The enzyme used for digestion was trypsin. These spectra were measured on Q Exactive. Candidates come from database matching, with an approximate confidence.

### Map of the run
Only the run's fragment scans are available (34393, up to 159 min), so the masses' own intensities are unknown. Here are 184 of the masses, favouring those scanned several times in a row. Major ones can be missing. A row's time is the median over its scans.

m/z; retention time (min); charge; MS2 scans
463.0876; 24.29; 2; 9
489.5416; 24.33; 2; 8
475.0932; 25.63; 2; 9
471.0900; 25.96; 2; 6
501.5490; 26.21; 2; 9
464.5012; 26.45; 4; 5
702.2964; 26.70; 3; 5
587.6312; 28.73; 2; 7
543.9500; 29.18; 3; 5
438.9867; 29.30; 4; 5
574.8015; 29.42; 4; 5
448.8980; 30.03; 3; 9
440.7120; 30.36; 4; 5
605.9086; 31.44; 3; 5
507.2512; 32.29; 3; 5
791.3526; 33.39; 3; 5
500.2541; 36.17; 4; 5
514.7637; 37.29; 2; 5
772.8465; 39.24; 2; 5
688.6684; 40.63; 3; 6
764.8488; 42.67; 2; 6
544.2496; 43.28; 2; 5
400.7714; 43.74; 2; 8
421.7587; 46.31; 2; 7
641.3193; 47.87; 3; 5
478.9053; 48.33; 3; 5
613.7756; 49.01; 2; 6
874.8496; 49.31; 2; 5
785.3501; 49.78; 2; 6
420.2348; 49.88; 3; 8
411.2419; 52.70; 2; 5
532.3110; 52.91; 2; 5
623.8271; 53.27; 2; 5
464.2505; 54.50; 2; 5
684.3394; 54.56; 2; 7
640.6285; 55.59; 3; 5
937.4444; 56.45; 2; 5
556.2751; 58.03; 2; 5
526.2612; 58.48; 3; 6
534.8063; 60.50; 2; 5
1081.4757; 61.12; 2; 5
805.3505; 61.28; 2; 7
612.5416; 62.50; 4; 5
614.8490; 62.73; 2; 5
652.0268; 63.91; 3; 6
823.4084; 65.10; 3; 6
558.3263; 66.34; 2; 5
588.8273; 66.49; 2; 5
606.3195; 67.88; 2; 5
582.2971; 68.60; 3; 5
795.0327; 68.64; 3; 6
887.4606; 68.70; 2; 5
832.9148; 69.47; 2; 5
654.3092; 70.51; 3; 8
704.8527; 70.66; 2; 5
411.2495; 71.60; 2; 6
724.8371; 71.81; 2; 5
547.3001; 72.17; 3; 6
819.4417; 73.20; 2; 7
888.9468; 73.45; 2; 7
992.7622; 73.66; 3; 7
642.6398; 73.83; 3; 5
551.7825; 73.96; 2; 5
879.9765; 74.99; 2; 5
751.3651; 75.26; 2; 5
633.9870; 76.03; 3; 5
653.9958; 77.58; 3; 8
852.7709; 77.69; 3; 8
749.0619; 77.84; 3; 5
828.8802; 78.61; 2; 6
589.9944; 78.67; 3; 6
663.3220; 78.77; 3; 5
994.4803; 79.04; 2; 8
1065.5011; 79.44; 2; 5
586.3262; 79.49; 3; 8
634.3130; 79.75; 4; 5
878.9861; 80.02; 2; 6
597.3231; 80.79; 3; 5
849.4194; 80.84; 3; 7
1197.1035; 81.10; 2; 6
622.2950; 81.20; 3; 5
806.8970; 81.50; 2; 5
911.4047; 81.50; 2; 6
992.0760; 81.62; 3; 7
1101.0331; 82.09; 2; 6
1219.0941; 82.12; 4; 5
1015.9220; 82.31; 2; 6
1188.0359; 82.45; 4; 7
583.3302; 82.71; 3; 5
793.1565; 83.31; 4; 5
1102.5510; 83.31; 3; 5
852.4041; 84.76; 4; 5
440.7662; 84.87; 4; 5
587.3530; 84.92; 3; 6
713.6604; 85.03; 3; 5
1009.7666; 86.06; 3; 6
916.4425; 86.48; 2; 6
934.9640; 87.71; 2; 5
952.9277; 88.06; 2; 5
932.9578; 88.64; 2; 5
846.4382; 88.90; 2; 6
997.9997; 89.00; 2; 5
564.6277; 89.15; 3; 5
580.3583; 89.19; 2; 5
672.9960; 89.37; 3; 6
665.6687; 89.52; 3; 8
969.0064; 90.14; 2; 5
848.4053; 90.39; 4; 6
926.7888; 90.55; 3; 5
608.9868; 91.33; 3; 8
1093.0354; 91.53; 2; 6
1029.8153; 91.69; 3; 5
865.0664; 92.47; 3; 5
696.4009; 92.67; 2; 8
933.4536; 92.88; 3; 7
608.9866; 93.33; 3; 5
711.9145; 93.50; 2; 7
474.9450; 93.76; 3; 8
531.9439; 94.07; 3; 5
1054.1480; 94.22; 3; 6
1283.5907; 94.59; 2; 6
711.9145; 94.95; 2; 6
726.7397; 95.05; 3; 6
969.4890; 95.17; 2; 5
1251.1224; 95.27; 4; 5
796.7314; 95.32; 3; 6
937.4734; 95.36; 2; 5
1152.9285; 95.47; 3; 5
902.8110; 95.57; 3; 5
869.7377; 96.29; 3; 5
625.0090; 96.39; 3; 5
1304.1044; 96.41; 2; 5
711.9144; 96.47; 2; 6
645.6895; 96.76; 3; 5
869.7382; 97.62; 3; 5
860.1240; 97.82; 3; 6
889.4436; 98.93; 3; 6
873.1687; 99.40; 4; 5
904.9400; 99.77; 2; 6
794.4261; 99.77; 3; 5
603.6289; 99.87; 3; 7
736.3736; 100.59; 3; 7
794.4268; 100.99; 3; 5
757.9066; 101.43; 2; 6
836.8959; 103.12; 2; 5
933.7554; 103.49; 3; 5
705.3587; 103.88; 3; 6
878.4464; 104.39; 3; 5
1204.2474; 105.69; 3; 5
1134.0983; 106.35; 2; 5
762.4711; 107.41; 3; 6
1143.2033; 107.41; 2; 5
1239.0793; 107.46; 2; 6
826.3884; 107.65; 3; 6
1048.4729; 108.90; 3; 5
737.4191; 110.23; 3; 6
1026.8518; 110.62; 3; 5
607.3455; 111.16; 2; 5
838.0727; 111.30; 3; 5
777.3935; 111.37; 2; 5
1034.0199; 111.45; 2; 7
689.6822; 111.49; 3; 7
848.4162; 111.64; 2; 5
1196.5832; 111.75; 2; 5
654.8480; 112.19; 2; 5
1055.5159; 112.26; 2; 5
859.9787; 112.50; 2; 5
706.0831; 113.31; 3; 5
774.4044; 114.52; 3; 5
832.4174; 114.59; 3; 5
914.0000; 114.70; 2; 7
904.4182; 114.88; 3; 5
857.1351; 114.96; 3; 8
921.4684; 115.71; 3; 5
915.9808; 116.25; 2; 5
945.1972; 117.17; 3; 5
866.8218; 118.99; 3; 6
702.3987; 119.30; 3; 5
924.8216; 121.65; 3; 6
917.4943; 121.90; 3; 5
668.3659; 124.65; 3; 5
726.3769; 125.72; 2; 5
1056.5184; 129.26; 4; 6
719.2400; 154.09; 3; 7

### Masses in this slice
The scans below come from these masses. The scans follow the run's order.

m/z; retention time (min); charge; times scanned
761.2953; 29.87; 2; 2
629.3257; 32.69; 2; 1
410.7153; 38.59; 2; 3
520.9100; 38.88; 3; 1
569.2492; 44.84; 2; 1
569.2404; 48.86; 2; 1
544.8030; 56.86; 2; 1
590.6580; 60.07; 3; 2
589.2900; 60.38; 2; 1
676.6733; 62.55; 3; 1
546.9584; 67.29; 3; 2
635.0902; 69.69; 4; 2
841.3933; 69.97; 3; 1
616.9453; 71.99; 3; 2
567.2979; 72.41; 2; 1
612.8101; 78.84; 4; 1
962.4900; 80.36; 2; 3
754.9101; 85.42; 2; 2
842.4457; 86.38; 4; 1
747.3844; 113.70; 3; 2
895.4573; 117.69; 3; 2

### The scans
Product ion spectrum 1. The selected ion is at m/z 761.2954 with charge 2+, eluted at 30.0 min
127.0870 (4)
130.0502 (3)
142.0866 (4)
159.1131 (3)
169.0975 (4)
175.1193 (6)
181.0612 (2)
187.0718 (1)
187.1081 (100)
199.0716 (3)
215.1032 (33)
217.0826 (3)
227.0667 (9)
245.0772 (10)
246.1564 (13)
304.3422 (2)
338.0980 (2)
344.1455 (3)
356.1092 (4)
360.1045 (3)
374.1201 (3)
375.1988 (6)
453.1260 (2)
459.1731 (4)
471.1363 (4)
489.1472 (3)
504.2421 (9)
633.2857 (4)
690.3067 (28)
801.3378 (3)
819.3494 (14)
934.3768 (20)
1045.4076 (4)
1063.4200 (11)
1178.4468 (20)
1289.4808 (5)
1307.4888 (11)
Likeliest peptide: DVEDEDEGEEEAR
Chance of being right: 99%
Other possibilities: none
What each peak is: y1 175.1193; y2 246.1564; y3 375.1988; y4 504.2421; y5 633.2857; y6 690.3067; y7 819.3494; y8 934.3768; y9 1063.4200; y10 1178.4468; y11 1307.4888; b2 215.1032; b3 344.1455; b4 459.1731; y7-18 801.3378; y9-18 1045.4076; y11-18 1289.4808; a2 187.1081; internal-EG 187.0718; internal-ED-28 217.0826; internal-ED-18 227.0667; internal-ED 245.0772; internal-EDE-18 356.1092; internal-DED 360.1045; internal-EDE 374.1201; internal-EDED 489.1472

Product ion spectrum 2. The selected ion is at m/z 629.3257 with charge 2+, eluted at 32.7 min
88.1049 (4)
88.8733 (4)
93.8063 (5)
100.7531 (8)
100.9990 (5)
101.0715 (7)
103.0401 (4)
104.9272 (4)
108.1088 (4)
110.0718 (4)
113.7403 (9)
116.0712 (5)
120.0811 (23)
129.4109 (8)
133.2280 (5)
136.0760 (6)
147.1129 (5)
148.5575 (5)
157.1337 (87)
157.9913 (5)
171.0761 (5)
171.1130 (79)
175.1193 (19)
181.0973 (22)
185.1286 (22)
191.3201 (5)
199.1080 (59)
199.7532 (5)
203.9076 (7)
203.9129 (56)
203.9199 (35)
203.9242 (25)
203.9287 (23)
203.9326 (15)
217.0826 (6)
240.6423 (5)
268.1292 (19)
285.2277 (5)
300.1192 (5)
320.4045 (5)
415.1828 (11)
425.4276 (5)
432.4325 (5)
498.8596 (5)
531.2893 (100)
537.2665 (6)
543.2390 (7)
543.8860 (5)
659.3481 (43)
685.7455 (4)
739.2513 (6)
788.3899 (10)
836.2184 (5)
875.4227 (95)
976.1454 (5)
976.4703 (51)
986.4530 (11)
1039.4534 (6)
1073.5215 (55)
Likeliest peptide: ALPTSEQPSTAR
Chance of being right: 99%
Other possibilities: none
What each peak is: y1 175.1193; y5 531.2893; y6 659.3481; y7 788.3899; y8 875.4227; y9 976.4703; y10 1073.5215; y10(2+) 537.2665; b2 185.1286; a2 157.1337; internal-PT-28 171.1130; internal-PT-18 181.0973; internal-PT 199.1080; internal-SE 217.0826; internal-PTSE 415.1828; internal-PTSEQ 543.2390; Imm-Q 101.0715

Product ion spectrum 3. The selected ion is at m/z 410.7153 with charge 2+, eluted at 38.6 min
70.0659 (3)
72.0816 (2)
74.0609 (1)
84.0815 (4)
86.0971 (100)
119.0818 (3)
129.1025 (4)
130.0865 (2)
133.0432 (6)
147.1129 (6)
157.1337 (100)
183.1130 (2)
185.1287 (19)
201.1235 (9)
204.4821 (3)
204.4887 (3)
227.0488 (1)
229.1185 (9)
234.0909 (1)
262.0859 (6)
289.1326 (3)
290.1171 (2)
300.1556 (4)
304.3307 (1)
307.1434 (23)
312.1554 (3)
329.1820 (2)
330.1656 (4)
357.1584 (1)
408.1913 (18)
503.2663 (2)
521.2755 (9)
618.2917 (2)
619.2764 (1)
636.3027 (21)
Likeliest peptide: ALDLTC(+57.02)K
Chance of being right: 99%
Other possibilities: none
What each peak is: y1 147.1129; y2 307.1434; y3 408.1913; y4 521.2755; y5 636.3027; b2 185.1287; b3 300.1556; y1-18 129.1025; y1-17 130.0865; y2-18 289.1326; y2-17 290.1171; y4-18 503.2663; y5-18 618.2917; y5-17 619.2764; a2 157.1337; internal-LD-28 201.1235; internal-LD 229.1185; internal-TC(+57.02)-28 234.0909; internal-TC(+57.02) 262.0859; internal-DLT-18 312.1554; internal-DLT 330.1656; Imm-T 74.0609; Imm-K-17 84.0815; Imm-L/I 86.0971; Imm-C(cam) 133.0432

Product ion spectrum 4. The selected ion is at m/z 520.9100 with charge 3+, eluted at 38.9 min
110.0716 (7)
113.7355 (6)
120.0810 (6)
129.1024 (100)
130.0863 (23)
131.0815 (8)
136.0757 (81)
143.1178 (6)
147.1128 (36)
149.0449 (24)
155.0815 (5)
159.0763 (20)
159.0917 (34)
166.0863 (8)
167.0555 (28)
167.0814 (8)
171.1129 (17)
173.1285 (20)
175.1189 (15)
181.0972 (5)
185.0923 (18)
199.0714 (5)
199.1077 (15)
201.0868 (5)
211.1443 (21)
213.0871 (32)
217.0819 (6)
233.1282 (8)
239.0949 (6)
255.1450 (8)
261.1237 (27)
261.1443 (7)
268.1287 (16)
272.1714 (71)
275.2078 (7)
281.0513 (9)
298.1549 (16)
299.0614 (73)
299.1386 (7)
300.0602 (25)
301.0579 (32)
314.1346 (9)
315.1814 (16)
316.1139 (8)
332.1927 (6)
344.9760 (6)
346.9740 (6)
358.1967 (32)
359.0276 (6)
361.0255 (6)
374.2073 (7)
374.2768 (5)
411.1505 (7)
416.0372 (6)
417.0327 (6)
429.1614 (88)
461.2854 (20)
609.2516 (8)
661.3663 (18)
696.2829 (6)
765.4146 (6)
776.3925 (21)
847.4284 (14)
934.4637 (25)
Likeliest peptide: PDTDPTSADAEWKK
Chance of being right: 99%
Other possibilities: none
What each peak is: y1 147.1128; y2 275.2078; y3 461.2854; y5 661.3663; y6 776.3925; y7 847.4284; y8 934.4637; b2 213.0871; b3 314.1346; b4 429.1614; y1-18 129.1024; y1-17 130.0863; b4-18 411.1505; b6-18 609.2516; b7-18 696.2829; a2 185.0923; internal-DAE 316.1139; Imm-W 159.0917

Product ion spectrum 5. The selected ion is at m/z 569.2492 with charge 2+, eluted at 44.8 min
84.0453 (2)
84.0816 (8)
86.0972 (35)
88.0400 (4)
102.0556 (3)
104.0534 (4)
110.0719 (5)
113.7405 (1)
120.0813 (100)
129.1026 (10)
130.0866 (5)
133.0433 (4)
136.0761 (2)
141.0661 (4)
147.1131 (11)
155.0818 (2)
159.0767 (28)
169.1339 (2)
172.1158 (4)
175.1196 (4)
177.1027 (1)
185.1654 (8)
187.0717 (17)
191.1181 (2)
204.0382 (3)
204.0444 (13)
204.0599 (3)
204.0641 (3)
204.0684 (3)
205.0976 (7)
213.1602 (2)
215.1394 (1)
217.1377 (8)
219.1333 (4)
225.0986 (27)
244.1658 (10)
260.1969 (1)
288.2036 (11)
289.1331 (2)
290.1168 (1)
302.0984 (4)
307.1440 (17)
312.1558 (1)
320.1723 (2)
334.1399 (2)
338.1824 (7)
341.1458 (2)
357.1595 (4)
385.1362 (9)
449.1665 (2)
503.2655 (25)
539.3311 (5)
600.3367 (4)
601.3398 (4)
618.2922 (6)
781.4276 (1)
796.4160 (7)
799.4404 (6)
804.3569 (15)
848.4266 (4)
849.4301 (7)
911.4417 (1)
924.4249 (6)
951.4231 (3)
Likeliest peptide: DAFGEDPVC(+57.02)K
Chance of being right: 99%
Other possibilities: none
What each peak is: y1 147.1131; y2 307.1440; y4 503.2655; y5 618.2922; y7 804.3569; y8 951.4231; b2 187.0717; b3 334.1399; y1-18 129.1026; y1-17 130.0866; y2-18 289.1331; y2-17 290.1168; a1 88.0400; a2 159.0767; internal-FG-28 177.1027; internal-FG 205.0976; internal-GED 302.0984; internal-DPV 312.1558; internal-PVC(+57.02) 357.1595; internal-FGED 449.1665; Imm-E-18 84.0453; Imm-K-17 84.0816; Imm-E 102.0556; Imm-F 120.0813; Imm-C(cam) 133.0433

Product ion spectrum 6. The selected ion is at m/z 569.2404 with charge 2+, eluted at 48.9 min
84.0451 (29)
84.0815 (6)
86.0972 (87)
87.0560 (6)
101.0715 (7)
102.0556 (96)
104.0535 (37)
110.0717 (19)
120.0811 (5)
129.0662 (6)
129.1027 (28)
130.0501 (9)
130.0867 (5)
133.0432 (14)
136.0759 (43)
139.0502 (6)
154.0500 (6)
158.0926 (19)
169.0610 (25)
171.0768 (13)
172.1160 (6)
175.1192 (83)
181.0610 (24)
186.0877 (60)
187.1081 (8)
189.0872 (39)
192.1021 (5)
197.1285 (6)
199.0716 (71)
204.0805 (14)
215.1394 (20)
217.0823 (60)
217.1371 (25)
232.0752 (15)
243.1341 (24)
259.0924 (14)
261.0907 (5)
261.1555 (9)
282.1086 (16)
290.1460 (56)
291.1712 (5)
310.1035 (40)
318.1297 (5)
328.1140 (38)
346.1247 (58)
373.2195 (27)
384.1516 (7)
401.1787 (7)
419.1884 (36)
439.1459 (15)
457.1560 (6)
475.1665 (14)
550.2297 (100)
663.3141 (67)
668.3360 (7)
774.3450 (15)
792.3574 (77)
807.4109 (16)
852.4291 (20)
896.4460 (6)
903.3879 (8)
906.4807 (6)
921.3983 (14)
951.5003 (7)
Likeliest peptide: (+42.01)-SSEEIMEDR
Chance of being right: 99%
Other possibilities: none
What each peak is: y1 175.1192; y2 290.1460; y3 419.1884; y4 550.2297; y5 663.3141; y6 792.3574; y7 921.3983; b1 130.0501; b2 217.0823; b3 346.1247; b4 475.1665; y1-17 158.0926; y3-18 401.1787; y6-18 774.3450; y7-18 903.3879; b2-18 199.0716; b3-18 328.1140; b4-18 457.1560; a1 102.0556; a2 189.0872; a3 318.1297; internal-EI-28 215.1394; internal-EI 243.1341; internal-EE 259.0924; internal-ME 261.0907; Imm-E-18 84.0451; Imm-L/I 86.0972; Imm-M 104.0535

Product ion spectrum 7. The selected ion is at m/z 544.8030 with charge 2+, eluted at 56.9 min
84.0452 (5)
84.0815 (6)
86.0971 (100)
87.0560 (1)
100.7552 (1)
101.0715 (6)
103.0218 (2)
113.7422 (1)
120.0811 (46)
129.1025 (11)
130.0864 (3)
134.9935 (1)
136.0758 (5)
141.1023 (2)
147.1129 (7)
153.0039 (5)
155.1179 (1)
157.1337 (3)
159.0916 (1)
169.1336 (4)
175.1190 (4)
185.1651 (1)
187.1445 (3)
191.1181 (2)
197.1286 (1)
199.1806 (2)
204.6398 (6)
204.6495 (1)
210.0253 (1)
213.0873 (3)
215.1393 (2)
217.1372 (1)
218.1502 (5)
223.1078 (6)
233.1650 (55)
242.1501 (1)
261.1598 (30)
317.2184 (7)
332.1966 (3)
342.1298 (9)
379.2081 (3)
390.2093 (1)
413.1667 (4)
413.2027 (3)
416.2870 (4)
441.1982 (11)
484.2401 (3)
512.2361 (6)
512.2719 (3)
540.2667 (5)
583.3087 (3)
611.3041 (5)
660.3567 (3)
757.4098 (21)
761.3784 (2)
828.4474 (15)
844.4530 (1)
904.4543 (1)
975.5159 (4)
Likeliest peptide: IFAPDEVVAK
Chance of being right: 99%
Other possibilities: none
What each peak is: y1 147.1129; y2 218.1502; y3 317.2184; y4 416.2870; y6 660.3567; y7 757.4098; y7(2+) 379.2081; y8 828.4474; y9 975.5159; b2 261.1598; b3 332.1966; y1-18 129.1025; y1-17 130.0864; a2 233.1650; internal-PD 213.0873; internal-PDE 342.1298; internal-APDE 413.1667; internal-PDEV 441.1982; internal-PDEVV 540.2667; internal-PDEVVA 611.3041; Imm-E-18 84.0452; Imm-K-17 84.0815; Imm-L/I 86.0971; Imm-F 120.0811

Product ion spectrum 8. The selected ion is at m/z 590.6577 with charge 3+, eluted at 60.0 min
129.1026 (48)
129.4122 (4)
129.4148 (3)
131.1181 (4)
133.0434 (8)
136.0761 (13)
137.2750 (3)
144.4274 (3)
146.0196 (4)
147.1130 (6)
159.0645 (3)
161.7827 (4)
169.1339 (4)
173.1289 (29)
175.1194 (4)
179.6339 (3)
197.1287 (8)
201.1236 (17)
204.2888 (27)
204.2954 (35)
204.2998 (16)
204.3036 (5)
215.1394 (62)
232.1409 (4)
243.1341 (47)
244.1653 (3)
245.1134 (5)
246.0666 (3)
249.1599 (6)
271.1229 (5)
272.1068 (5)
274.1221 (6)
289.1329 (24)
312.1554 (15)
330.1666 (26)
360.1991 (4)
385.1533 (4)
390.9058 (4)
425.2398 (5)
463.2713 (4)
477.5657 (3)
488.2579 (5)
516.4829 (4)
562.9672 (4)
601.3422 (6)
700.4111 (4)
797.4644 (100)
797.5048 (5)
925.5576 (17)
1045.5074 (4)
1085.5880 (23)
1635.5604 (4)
Likeliest peptide: IESLELC(+57.02)KPVLQQGR
Chance of being right: 99%
Other possibilities: none
What each peak is: y1 175.1194; y2 232.1409; y3 360.1991; y4 488.2579; y5 601.3422; y6 700.4111; y7 797.4644; y8 925.5576; y9 1085.5880; b2 243.1341; b3 330.1666; b3-18 312.1554; b4-18 425.2398; a2 215.1394; internal-PV-28 169.1339; internal-SL-28 173.1289; internal-PV 197.1287; internal-SL 201.1236; internal-LC(+57.02) 274.1221; internal-C(+57.02)K 289.1329; Imm-C(cam) 133.0434

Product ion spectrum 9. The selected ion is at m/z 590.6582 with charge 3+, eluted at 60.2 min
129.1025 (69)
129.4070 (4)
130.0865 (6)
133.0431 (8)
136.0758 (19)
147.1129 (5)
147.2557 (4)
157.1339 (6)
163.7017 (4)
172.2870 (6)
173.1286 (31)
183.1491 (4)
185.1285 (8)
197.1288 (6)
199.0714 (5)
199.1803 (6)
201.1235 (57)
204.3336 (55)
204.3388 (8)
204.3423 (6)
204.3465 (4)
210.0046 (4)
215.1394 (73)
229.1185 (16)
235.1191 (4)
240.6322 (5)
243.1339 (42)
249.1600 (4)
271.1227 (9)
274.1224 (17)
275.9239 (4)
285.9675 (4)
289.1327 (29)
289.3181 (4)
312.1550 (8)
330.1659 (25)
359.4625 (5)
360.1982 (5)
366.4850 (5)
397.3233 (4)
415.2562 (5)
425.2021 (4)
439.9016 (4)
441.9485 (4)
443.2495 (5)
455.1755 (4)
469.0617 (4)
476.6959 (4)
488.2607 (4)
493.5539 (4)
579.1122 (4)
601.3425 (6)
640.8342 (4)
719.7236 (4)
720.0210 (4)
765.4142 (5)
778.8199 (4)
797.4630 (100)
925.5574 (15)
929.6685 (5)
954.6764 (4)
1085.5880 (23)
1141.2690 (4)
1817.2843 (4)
The same precursor as scan 8 and at about the same time. Shared peaks include scan 8's b2, b3, y3, y4, y5, y7, y8 and y9.
Likeliest peptide: IESLELC(+57.02)KPVLQQGR
Chance of being right: 99%
Other possibilities: none
What each peak is: y3 360.1982; y4 488.2607; y5 601.3425; y7 797.4630; y8 925.5574; y9 1085.5880; b2 243.1339; b3 330.1659; b4 443.2495; b3-18 312.1550; a2 215.1394; a4 415.2562; Imm-C(cam) 133.0431

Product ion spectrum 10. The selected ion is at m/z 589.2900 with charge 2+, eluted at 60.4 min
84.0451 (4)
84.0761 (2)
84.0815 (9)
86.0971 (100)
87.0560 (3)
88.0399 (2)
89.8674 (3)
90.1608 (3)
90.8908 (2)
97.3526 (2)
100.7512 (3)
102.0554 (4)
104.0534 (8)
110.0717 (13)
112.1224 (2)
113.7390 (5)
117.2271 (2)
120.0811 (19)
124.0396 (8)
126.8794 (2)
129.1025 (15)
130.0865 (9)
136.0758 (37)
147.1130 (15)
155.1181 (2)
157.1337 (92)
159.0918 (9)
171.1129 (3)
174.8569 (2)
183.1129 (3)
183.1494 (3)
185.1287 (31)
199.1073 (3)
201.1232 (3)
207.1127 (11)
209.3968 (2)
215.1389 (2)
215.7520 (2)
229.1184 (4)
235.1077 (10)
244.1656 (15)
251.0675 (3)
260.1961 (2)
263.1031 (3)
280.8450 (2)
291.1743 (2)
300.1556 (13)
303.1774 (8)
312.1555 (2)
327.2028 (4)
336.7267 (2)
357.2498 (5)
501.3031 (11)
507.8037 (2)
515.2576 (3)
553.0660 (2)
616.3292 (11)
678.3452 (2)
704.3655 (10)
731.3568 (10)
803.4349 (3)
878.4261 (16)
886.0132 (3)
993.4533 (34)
Likeliest peptide: ALDFDDSGPIK
Chance of being right: 99%
Other possibilities: none
What each peak is: y1 147.1130; y2 260.1961; y3 357.2498; y5 501.3031; y6 616.3292; y7 731.3568; y8 878.4261; y9 993.4533; b2 185.1287; b3 300.1556; y1-18 129.1025; y1-17 130.0865; a2 157.1337; internal-LD-28 201.1232; internal-LD 229.1184; internal-DF-28 235.1077; internal-DF 263.1031; Imm-K-17 84.0815; Imm-L/I 86.0971; Imm-D 88.0399; Imm-F 120.0811

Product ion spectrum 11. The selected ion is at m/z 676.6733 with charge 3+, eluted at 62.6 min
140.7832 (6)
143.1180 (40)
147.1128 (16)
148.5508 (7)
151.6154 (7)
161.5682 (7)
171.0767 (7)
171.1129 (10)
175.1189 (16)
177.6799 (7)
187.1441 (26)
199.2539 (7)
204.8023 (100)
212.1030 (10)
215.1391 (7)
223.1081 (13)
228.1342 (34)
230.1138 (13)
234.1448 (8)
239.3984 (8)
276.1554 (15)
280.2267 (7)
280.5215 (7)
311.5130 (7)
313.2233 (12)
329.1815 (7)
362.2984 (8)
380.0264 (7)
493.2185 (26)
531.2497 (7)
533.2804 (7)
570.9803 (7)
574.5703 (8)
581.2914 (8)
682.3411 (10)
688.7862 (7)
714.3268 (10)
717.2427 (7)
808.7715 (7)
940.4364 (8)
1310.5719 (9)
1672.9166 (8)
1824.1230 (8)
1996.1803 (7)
Likeliest peptide: GLGIVQTAYANGNSTAYAEK
Chance of being right: 90%
Other possibilities: none
What each peak is: y1 147.1128; y2 276.1554; y5 581.2914; y6 682.3411; y9 940.4364; b2 171.1129; b3 228.1342; y3-18 329.1815; a2 143.1180

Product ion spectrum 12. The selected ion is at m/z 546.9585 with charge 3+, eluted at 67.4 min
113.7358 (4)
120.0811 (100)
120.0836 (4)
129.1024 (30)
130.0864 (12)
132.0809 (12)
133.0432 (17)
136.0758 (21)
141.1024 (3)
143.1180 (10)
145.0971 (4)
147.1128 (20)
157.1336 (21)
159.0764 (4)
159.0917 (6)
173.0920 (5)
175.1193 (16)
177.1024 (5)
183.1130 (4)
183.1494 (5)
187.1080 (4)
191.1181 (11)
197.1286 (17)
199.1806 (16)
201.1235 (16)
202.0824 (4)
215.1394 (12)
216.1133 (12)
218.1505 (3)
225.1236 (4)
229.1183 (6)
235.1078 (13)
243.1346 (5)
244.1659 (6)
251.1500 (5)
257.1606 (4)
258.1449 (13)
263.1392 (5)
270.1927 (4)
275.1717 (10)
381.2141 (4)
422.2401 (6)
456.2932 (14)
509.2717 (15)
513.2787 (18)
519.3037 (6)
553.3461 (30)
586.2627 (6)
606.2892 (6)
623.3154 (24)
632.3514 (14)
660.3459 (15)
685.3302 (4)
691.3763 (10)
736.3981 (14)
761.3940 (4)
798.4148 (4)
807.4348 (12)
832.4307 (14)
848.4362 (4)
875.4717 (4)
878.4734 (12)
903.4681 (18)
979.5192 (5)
Likeliest peptide: LRENFTAALNSFQK
Chance of being right: 99%
Other possibilities: none
What each peak is: y1 147.1128; y2 275.1717; y3 422.2401; y4 509.2717; y5 623.3154; y6 736.3981; y7 807.4348; y8 878.4734; y9 979.5192; b2 270.1927; b4 513.2787; b5 660.3459; b6 761.3940; b7 832.4307; b8 903.4681; y1-18 129.1024; y1-17 130.0864; y2-18 257.1606; y2-17 258.1449; y5-17 606.2892; b3-18(2+) 191.1181; a5 632.3514; a8 875.4717; internal-TA-28 145.0971; internal-TA 173.0920; internal-NS 202.0824; internal-SF 235.1078; Imm-F 120.0811

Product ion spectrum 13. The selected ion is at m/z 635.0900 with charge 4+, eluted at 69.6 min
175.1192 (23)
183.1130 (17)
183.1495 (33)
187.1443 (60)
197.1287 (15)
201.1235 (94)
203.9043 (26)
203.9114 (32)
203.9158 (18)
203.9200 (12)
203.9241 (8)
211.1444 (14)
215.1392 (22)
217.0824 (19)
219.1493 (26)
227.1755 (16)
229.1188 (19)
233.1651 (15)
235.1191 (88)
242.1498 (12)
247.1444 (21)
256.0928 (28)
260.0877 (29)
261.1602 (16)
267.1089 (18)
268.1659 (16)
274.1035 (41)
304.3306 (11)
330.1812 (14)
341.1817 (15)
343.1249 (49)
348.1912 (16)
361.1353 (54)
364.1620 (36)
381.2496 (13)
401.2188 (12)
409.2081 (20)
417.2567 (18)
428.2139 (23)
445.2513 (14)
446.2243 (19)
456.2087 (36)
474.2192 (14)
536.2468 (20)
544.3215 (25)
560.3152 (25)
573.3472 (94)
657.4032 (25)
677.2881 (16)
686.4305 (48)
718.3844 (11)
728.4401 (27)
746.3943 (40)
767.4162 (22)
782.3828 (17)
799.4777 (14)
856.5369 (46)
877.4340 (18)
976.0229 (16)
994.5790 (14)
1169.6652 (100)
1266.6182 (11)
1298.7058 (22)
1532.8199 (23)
Likeliest peptide: ISGDTIFVTAPHEPTDGIIGVNRK
Chance of being right: 90%
Other possibilities: none
What each peak is: y3 417.2567; y5 573.3472; y6 686.4305; y8 856.5369; y11 1169.6652; y12 1298.7058; y13(2+) 718.3844; y14 1532.8199; y18(2+) 976.0229; b2 201.1235; b5 474.2192; b2-18 183.1130; b5-18 456.2087; a5 446.2243; internal-GDT-18 256.0928; internal-SGD 260.0877; internal-GDT 274.1035; internal-FVT-18 330.1812; internal-FVT 348.1912; internal-SGDT 361.1353; internal-PHE 364.1620; internal-PHEPTD 677.2881

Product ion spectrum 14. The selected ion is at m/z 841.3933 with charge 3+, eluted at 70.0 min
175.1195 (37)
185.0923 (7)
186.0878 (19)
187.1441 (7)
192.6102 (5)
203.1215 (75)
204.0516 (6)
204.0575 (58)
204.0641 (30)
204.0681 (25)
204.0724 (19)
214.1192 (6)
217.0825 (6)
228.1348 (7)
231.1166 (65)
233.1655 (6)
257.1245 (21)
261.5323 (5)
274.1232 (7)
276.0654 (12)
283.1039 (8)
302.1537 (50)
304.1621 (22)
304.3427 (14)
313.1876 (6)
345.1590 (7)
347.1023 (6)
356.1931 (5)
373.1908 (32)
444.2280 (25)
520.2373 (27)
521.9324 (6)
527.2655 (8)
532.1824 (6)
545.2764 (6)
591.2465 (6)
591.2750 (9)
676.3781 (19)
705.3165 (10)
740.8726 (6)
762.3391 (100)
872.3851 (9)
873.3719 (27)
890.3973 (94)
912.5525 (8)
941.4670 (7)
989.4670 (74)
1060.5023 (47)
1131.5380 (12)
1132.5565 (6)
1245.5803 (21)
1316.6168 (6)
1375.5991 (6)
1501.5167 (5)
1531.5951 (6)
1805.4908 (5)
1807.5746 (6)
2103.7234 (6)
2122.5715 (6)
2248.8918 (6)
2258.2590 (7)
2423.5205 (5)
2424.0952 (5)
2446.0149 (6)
Likeliest peptide: MVAAATTTLC(+57.02)DAANAAVQGNASEER
Chance of being right: 99%
Other possibilities: none
What each peak is: y1 175.1195; y2 304.1621; y4 520.2373; y5 591.2750; y6 705.3165; y7 762.3391; y8 890.3973; y9 989.4670; y10 1060.5023; y11 1131.5380; y12 1245.5803; y13 1316.6168; b2 231.1166; b3 302.1537; b4 373.1908; b5 444.2280; b6 545.2764; y8-18 872.3851; y8-17 873.3719; b6-18 527.2655; a2 203.1215; internal-AN 186.0878; internal-AAA 214.1192; internal-SE 217.0825; internal-VQ 228.1348; internal-AAN 257.1245; internal-LC(+57.02) 274.1232; internal-C(+57.02)D 276.0654; internal-VAAA 313.1876; internal-C(+57.02)DA 347.1023; internal-NAAV 356.1931

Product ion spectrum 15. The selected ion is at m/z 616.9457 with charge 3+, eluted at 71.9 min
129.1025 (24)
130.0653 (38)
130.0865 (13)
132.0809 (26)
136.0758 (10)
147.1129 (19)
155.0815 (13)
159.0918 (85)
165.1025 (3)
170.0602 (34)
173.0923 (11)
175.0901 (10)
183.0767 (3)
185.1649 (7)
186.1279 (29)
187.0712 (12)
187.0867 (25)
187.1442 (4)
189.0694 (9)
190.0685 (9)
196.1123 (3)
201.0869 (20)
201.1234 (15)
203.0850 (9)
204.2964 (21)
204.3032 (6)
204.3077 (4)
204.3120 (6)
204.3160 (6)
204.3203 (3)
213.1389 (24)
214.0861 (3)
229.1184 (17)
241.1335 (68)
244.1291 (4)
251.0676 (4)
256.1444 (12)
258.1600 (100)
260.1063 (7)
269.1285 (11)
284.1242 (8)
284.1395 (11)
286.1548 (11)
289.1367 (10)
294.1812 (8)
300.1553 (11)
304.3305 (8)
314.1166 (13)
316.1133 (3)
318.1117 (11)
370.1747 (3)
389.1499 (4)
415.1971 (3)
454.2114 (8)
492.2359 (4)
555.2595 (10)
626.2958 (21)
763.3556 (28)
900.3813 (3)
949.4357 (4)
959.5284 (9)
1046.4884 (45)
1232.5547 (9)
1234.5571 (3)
Likeliest peptide: WVEAMGEPWHATC(+57.02)FK
Chance of being right: 99%
Other possibilities: none
What each peak is: y1 147.1129; y2 294.1812; y3 454.2114; y4 555.2595; y5 626.2958; y6 763.3556; y7 949.4357; y8 1046.4884; y10 1232.5547; b2 286.1548; b3 415.1971; y1-18 129.1025; y1-17 130.0865; y4-18(2+) 269.1285; a2 258.1600; internal-AMG 260.1063; internal-GEP 284.1242; internal-VEA 300.1553; internal-MGE 318.1117; internal-EAMG 389.1499; internal-PWHA 492.2359; Imm-W 159.0918

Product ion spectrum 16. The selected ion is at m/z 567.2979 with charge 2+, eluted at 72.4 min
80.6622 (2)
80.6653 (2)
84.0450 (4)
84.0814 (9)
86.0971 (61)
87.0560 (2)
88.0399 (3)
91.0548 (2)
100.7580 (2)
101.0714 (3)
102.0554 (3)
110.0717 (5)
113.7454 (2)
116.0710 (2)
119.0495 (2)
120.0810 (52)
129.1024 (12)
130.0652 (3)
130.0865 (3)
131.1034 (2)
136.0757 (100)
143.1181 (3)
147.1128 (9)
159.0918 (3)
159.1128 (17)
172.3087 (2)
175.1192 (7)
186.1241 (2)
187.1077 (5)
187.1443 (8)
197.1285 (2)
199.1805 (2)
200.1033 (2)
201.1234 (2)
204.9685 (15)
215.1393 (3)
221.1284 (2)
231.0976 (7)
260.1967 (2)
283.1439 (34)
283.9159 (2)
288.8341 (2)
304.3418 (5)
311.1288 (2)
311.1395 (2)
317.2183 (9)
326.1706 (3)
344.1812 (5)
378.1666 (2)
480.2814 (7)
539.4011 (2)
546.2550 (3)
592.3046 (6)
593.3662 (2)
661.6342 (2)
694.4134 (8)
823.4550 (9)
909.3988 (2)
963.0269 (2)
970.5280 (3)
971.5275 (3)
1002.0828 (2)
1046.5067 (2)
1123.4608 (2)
Likeliest peptide: YFETLYGLK
Chance of being right: 99%
Other possibilities: none
What each peak is: y1 147.1128; y2 260.1967; y3 317.2183; y4 480.2814; y5 593.3662; y6 694.4134; y7 823.4550; y8 970.5280; b2 311.1395; y1-18 129.1024; y1-17 130.0865; a2 283.1439; internal-TL-28 187.1443; internal-TL-18 197.1285; internal-TL 215.1393; internal-ET 231.0976; internal-ETL-18 326.1706; internal-ETL 344.1812; internal-FET 378.1666; Imm-E-18 84.0450; Imm-K-17 84.0814; Imm-L/I 86.0971; Imm-E 102.0554; Imm-F 120.0810; Imm-Y 136.0757; y8 iso1 971.5275

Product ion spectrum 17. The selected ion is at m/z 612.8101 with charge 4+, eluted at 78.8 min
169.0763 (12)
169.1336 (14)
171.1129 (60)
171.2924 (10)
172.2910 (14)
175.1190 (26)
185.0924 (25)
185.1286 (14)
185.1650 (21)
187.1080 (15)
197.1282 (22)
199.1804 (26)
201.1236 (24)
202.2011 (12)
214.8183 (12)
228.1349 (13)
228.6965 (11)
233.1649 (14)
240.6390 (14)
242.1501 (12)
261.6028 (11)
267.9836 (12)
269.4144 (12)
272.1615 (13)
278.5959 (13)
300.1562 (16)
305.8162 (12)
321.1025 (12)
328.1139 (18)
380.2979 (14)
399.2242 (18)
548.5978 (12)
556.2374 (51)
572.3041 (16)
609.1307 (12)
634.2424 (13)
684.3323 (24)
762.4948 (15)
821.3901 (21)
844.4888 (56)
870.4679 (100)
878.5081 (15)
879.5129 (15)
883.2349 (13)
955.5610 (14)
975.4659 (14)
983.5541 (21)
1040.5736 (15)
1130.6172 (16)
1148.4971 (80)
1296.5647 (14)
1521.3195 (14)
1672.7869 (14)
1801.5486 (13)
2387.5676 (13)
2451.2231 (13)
Likeliest peptide: AVVDRITDLGIFPDDHKFMCR
Chance of being right: 90%
Other possibilities: none
What each peak is: y1 175.1190; y4 556.2374; y5 684.3323; y6 821.3901; y9 1148.4971; b2 171.1129; b8 870.4679; b9 983.5541; b10 1040.5736; a9 955.5610; internal-PDD 328.1139; internal-DLGI 399.2242

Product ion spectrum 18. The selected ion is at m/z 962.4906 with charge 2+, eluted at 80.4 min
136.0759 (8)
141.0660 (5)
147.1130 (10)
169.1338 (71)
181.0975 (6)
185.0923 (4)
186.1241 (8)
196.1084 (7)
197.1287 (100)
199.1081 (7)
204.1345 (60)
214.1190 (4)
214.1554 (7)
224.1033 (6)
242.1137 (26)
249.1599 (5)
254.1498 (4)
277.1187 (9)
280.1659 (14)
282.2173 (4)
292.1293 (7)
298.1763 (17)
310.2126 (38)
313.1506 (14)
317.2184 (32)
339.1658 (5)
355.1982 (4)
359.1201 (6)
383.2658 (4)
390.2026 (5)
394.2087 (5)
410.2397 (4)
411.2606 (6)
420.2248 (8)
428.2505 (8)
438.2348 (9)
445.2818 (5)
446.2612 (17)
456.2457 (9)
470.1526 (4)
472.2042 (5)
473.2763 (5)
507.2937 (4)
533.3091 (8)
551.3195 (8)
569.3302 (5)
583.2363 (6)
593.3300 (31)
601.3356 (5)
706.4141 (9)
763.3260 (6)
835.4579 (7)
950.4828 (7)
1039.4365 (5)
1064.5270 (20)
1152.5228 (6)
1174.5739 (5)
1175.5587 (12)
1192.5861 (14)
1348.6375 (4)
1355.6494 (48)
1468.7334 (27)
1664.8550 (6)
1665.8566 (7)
Likeliest peptide: GTTPVIYQNDEIFEIGK
Chance of being right: 99%
Other possibilities: none
What each peak is: y1 147.1130; y2 204.1345; y3 317.2184; y4 446.2612; y5 593.3300; y6 706.4141; y7 835.4579; y8 950.4828; y9 1064.5270; y10 1192.5861; y11 1355.6494; y12 1468.7334; y14 1664.8550; b5 456.2457; b6 569.3302; y2-18 186.1241; y4-18 428.2505; y10-18 1174.5739; y10-17 1175.5587; b2-18 141.0660; b3-18 242.1137; b4-18 339.1658; b5-18 438.2348; b6-18 551.3195; internal-PV-28 169.1338; internal-TP-18 181.0975; internal-PV 197.1287; internal-TP 199.1081; internal-FE 277.1187; internal-TPV-18 280.1659; internal-YQ 292.1293; internal-TPV 298.1763; internal-PVI 310.2126; internal-NDE 359.1201; internal-EIF 390.2026; internal-TPVI 411.2606; internal-NDEI 472.2042; internal-PVIY 473.2763; internal-PVIYQ 601.3356; Imm-Y 136.0759; y14 iso1 1665.8566

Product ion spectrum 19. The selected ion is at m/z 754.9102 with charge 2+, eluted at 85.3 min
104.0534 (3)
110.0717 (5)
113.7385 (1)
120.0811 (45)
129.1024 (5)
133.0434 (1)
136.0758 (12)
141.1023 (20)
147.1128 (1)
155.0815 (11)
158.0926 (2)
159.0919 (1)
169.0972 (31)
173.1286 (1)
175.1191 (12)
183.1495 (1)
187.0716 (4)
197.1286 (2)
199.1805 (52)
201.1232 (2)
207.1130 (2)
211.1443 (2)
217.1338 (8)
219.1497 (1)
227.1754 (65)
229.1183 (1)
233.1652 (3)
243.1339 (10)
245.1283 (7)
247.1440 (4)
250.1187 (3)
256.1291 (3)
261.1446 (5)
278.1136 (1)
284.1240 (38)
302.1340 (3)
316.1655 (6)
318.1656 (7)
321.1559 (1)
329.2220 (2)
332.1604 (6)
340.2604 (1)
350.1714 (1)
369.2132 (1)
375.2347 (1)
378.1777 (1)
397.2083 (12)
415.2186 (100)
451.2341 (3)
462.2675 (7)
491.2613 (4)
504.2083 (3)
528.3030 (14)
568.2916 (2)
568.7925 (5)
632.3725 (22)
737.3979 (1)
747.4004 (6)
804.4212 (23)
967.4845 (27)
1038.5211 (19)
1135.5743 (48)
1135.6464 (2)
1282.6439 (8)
Likeliest peptide: LLFPAYGDGISSLR
Chance of being right: 99%
Other possibilities: none
What each peak is: y1 175.1191; y3 375.2347; y4 462.2675; y6 632.3725; y7 747.4004; y8 804.4212; y9 967.4845; y10 1038.5211; y11 1135.5743; y11(2+) 568.2916; y12 1282.6439; b2 227.1754; y1-17 158.0926; a2 199.1805; internal-PA-28 141.1023; internal-PA 169.0972; internal-IS-28 173.1286; internal-IS 201.1232; internal-FP-28 217.1338; internal-FP 245.1283; internal-FPA 316.1655; internal-PAY 332.1604; internal-PAYGD 504.2083; Imm-F 120.0811; Imm-Y 136.0758

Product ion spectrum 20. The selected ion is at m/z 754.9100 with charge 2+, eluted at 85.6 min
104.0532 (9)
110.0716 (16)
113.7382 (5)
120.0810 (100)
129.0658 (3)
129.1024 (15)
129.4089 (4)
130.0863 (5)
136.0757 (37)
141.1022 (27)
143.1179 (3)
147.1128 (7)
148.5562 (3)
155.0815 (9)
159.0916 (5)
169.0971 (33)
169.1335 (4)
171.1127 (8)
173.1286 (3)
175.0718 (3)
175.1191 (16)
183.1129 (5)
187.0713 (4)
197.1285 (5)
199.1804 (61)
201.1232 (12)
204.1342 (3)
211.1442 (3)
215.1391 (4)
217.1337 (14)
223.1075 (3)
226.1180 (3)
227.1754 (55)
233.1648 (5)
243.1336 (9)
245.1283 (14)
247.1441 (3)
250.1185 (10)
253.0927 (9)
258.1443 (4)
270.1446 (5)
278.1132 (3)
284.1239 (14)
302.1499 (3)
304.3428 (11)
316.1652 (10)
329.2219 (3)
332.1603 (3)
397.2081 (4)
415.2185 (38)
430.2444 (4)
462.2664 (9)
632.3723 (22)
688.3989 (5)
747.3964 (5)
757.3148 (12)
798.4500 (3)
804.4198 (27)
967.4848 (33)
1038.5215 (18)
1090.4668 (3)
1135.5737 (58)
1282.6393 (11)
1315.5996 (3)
Same precursor as scan 19 and at about the same time. The peaks in common include scan 19's y4, y6, y7, y8, y9, y10, y11 and y12.
Likeliest peptide: LLFPAYGDGISSLR
Chance of being right: 99%
Other possibilities: none
What each peak is: y1 175.1191; y4 462.2664; y6 632.3723; y7 747.3964; y8 804.4198; y9 967.4848; y10 1038.5215; y11 1135.5737; y12 1282.6393; b2 227.1754; a2 199.1804; internal-PA-28 141.1022; internal-GI-28 143.1179; internal-PA 169.0971; internal-GI 171.1127; internal-IS-28 173.1286; internal-SS 175.0718; internal-IS-18 183.1129; internal-IS 201.1232; internal-FP-28 217.1337; internal-FP 245.1283; internal-GIS 258.1443; internal-FPA 316.1652; internal-PAY 332.1603; Imm-F 120.0810; Imm-Y 136.0757

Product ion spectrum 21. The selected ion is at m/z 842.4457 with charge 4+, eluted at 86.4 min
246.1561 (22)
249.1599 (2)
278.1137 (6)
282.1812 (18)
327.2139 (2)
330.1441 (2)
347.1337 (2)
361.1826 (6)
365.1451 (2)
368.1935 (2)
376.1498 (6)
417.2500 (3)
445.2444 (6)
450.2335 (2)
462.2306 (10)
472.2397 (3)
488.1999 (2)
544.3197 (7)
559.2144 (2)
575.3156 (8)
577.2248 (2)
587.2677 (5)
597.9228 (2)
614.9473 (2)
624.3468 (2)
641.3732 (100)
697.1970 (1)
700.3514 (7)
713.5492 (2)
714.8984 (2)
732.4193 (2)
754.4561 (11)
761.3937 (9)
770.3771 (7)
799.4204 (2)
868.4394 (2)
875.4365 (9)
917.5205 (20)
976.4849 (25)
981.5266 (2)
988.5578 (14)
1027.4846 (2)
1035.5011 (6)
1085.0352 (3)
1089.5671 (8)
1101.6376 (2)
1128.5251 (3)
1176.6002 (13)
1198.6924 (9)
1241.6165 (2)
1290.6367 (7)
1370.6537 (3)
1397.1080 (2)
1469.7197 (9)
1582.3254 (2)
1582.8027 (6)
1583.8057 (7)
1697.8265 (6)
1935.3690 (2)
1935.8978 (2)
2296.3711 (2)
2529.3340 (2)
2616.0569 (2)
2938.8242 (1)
Likeliest peptide: RAVEAGADEQTLEVIDKDEVPLAYLPGNVVR
Chance of being right: 99%
Other possibilities: none
What each peak is: y5 544.3197; y6 641.3732; y7 754.4561; y8 917.5205; y9 988.5578; y10 1101.6376; y11 1198.6924; b3 327.2139; b8 770.3771; b10 1027.4846; b11 1128.5251; b12 1241.6165; b13 1370.6537; b14 1469.7197; b15 1582.8027; b16 1697.8265; b19(2+) 1035.5011; b20(2+) 1085.0352; y6-17 624.3468; internal-PLA 282.1812; internal-PGNV 368.1935; internal-PLAY 445.2444; internal-EQTL 472.2397; internal-DKDE 488.1999; b15 iso1 1583.8057

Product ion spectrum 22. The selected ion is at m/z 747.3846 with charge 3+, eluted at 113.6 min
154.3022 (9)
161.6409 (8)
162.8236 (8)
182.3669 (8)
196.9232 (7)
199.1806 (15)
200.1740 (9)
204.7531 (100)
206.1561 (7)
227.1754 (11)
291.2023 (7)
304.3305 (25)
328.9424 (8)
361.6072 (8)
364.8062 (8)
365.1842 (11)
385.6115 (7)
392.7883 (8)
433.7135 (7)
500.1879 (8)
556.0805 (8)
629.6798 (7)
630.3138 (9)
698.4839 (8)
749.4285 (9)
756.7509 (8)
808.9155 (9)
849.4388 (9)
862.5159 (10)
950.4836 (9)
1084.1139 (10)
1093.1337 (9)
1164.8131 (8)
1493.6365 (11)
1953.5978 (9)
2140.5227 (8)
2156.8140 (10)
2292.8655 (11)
Likeliest peptide: IIQGDGISYETLTEILESMK
Chance of being right: 60%
Other possibilities: none
What each peak is: y3 365.1842; y7 849.4388; y8 950.4836; b2 227.1754; a2 199.1806

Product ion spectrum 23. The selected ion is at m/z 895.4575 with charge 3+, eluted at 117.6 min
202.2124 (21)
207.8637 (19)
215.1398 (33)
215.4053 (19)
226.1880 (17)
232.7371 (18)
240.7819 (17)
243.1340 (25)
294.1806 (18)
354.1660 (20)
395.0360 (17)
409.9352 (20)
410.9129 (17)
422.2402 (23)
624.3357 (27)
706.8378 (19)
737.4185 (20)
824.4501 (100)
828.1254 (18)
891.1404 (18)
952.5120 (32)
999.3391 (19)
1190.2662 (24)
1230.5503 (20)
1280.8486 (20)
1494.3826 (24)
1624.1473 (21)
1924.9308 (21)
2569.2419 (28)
Likeliest peptide: ELESTLSTVSNLEESIQSLTTQFK
Chance of being right: 90%
Other possibilities: none
What each peak is: y2 294.1806; y3 422.2402; y5 624.3357; y6 737.4185; y7 824.4501; y8 952.5120; b2 243.1340; b3-18 354.1660; a2 215.1398

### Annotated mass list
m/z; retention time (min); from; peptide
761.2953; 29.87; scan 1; DVEDEDEGEEEAR
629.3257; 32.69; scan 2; ALPTSEQPSTAR
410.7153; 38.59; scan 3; ALDLTC(+57.02)K
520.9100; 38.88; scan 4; PDTDPTSADAEWKK
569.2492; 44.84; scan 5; DAFGEDPVC(+57.02)K
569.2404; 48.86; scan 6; (+42.01)-SSEEIMEDR
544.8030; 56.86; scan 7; IFAPDEVVAK
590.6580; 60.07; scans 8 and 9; IESLELC(+57.02)KPVLQQGR
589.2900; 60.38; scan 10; ALDFDDSGPIK
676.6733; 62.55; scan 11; GLGIVQTAYANGNSTAYAEK
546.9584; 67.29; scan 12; LRENFTAALNSFQK
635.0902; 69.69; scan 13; ISGDTIFVTAPHEPTDGIIGVNRK
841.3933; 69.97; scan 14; MVAAATTTLC(+57.02)DAANAAVQGNASEER
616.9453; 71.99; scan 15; WVEAMGEPWHATC(+57.02)FK
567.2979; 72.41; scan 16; YFETLYGLK
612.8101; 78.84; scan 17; AVVDRITDLGIFPDDHKFMCR
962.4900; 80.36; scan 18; GTTPVIYQNDEIFEIGK
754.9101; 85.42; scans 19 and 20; LLFPAYGDGISSLR
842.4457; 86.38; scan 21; RAVEAGADEQTLEVIDKDEVPLAYLPGNVVR
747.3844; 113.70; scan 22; IIQGDGISYETLTEILESMK (uncertain)
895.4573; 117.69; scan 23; ELESTLSTVSNLEESIQSLTTQFK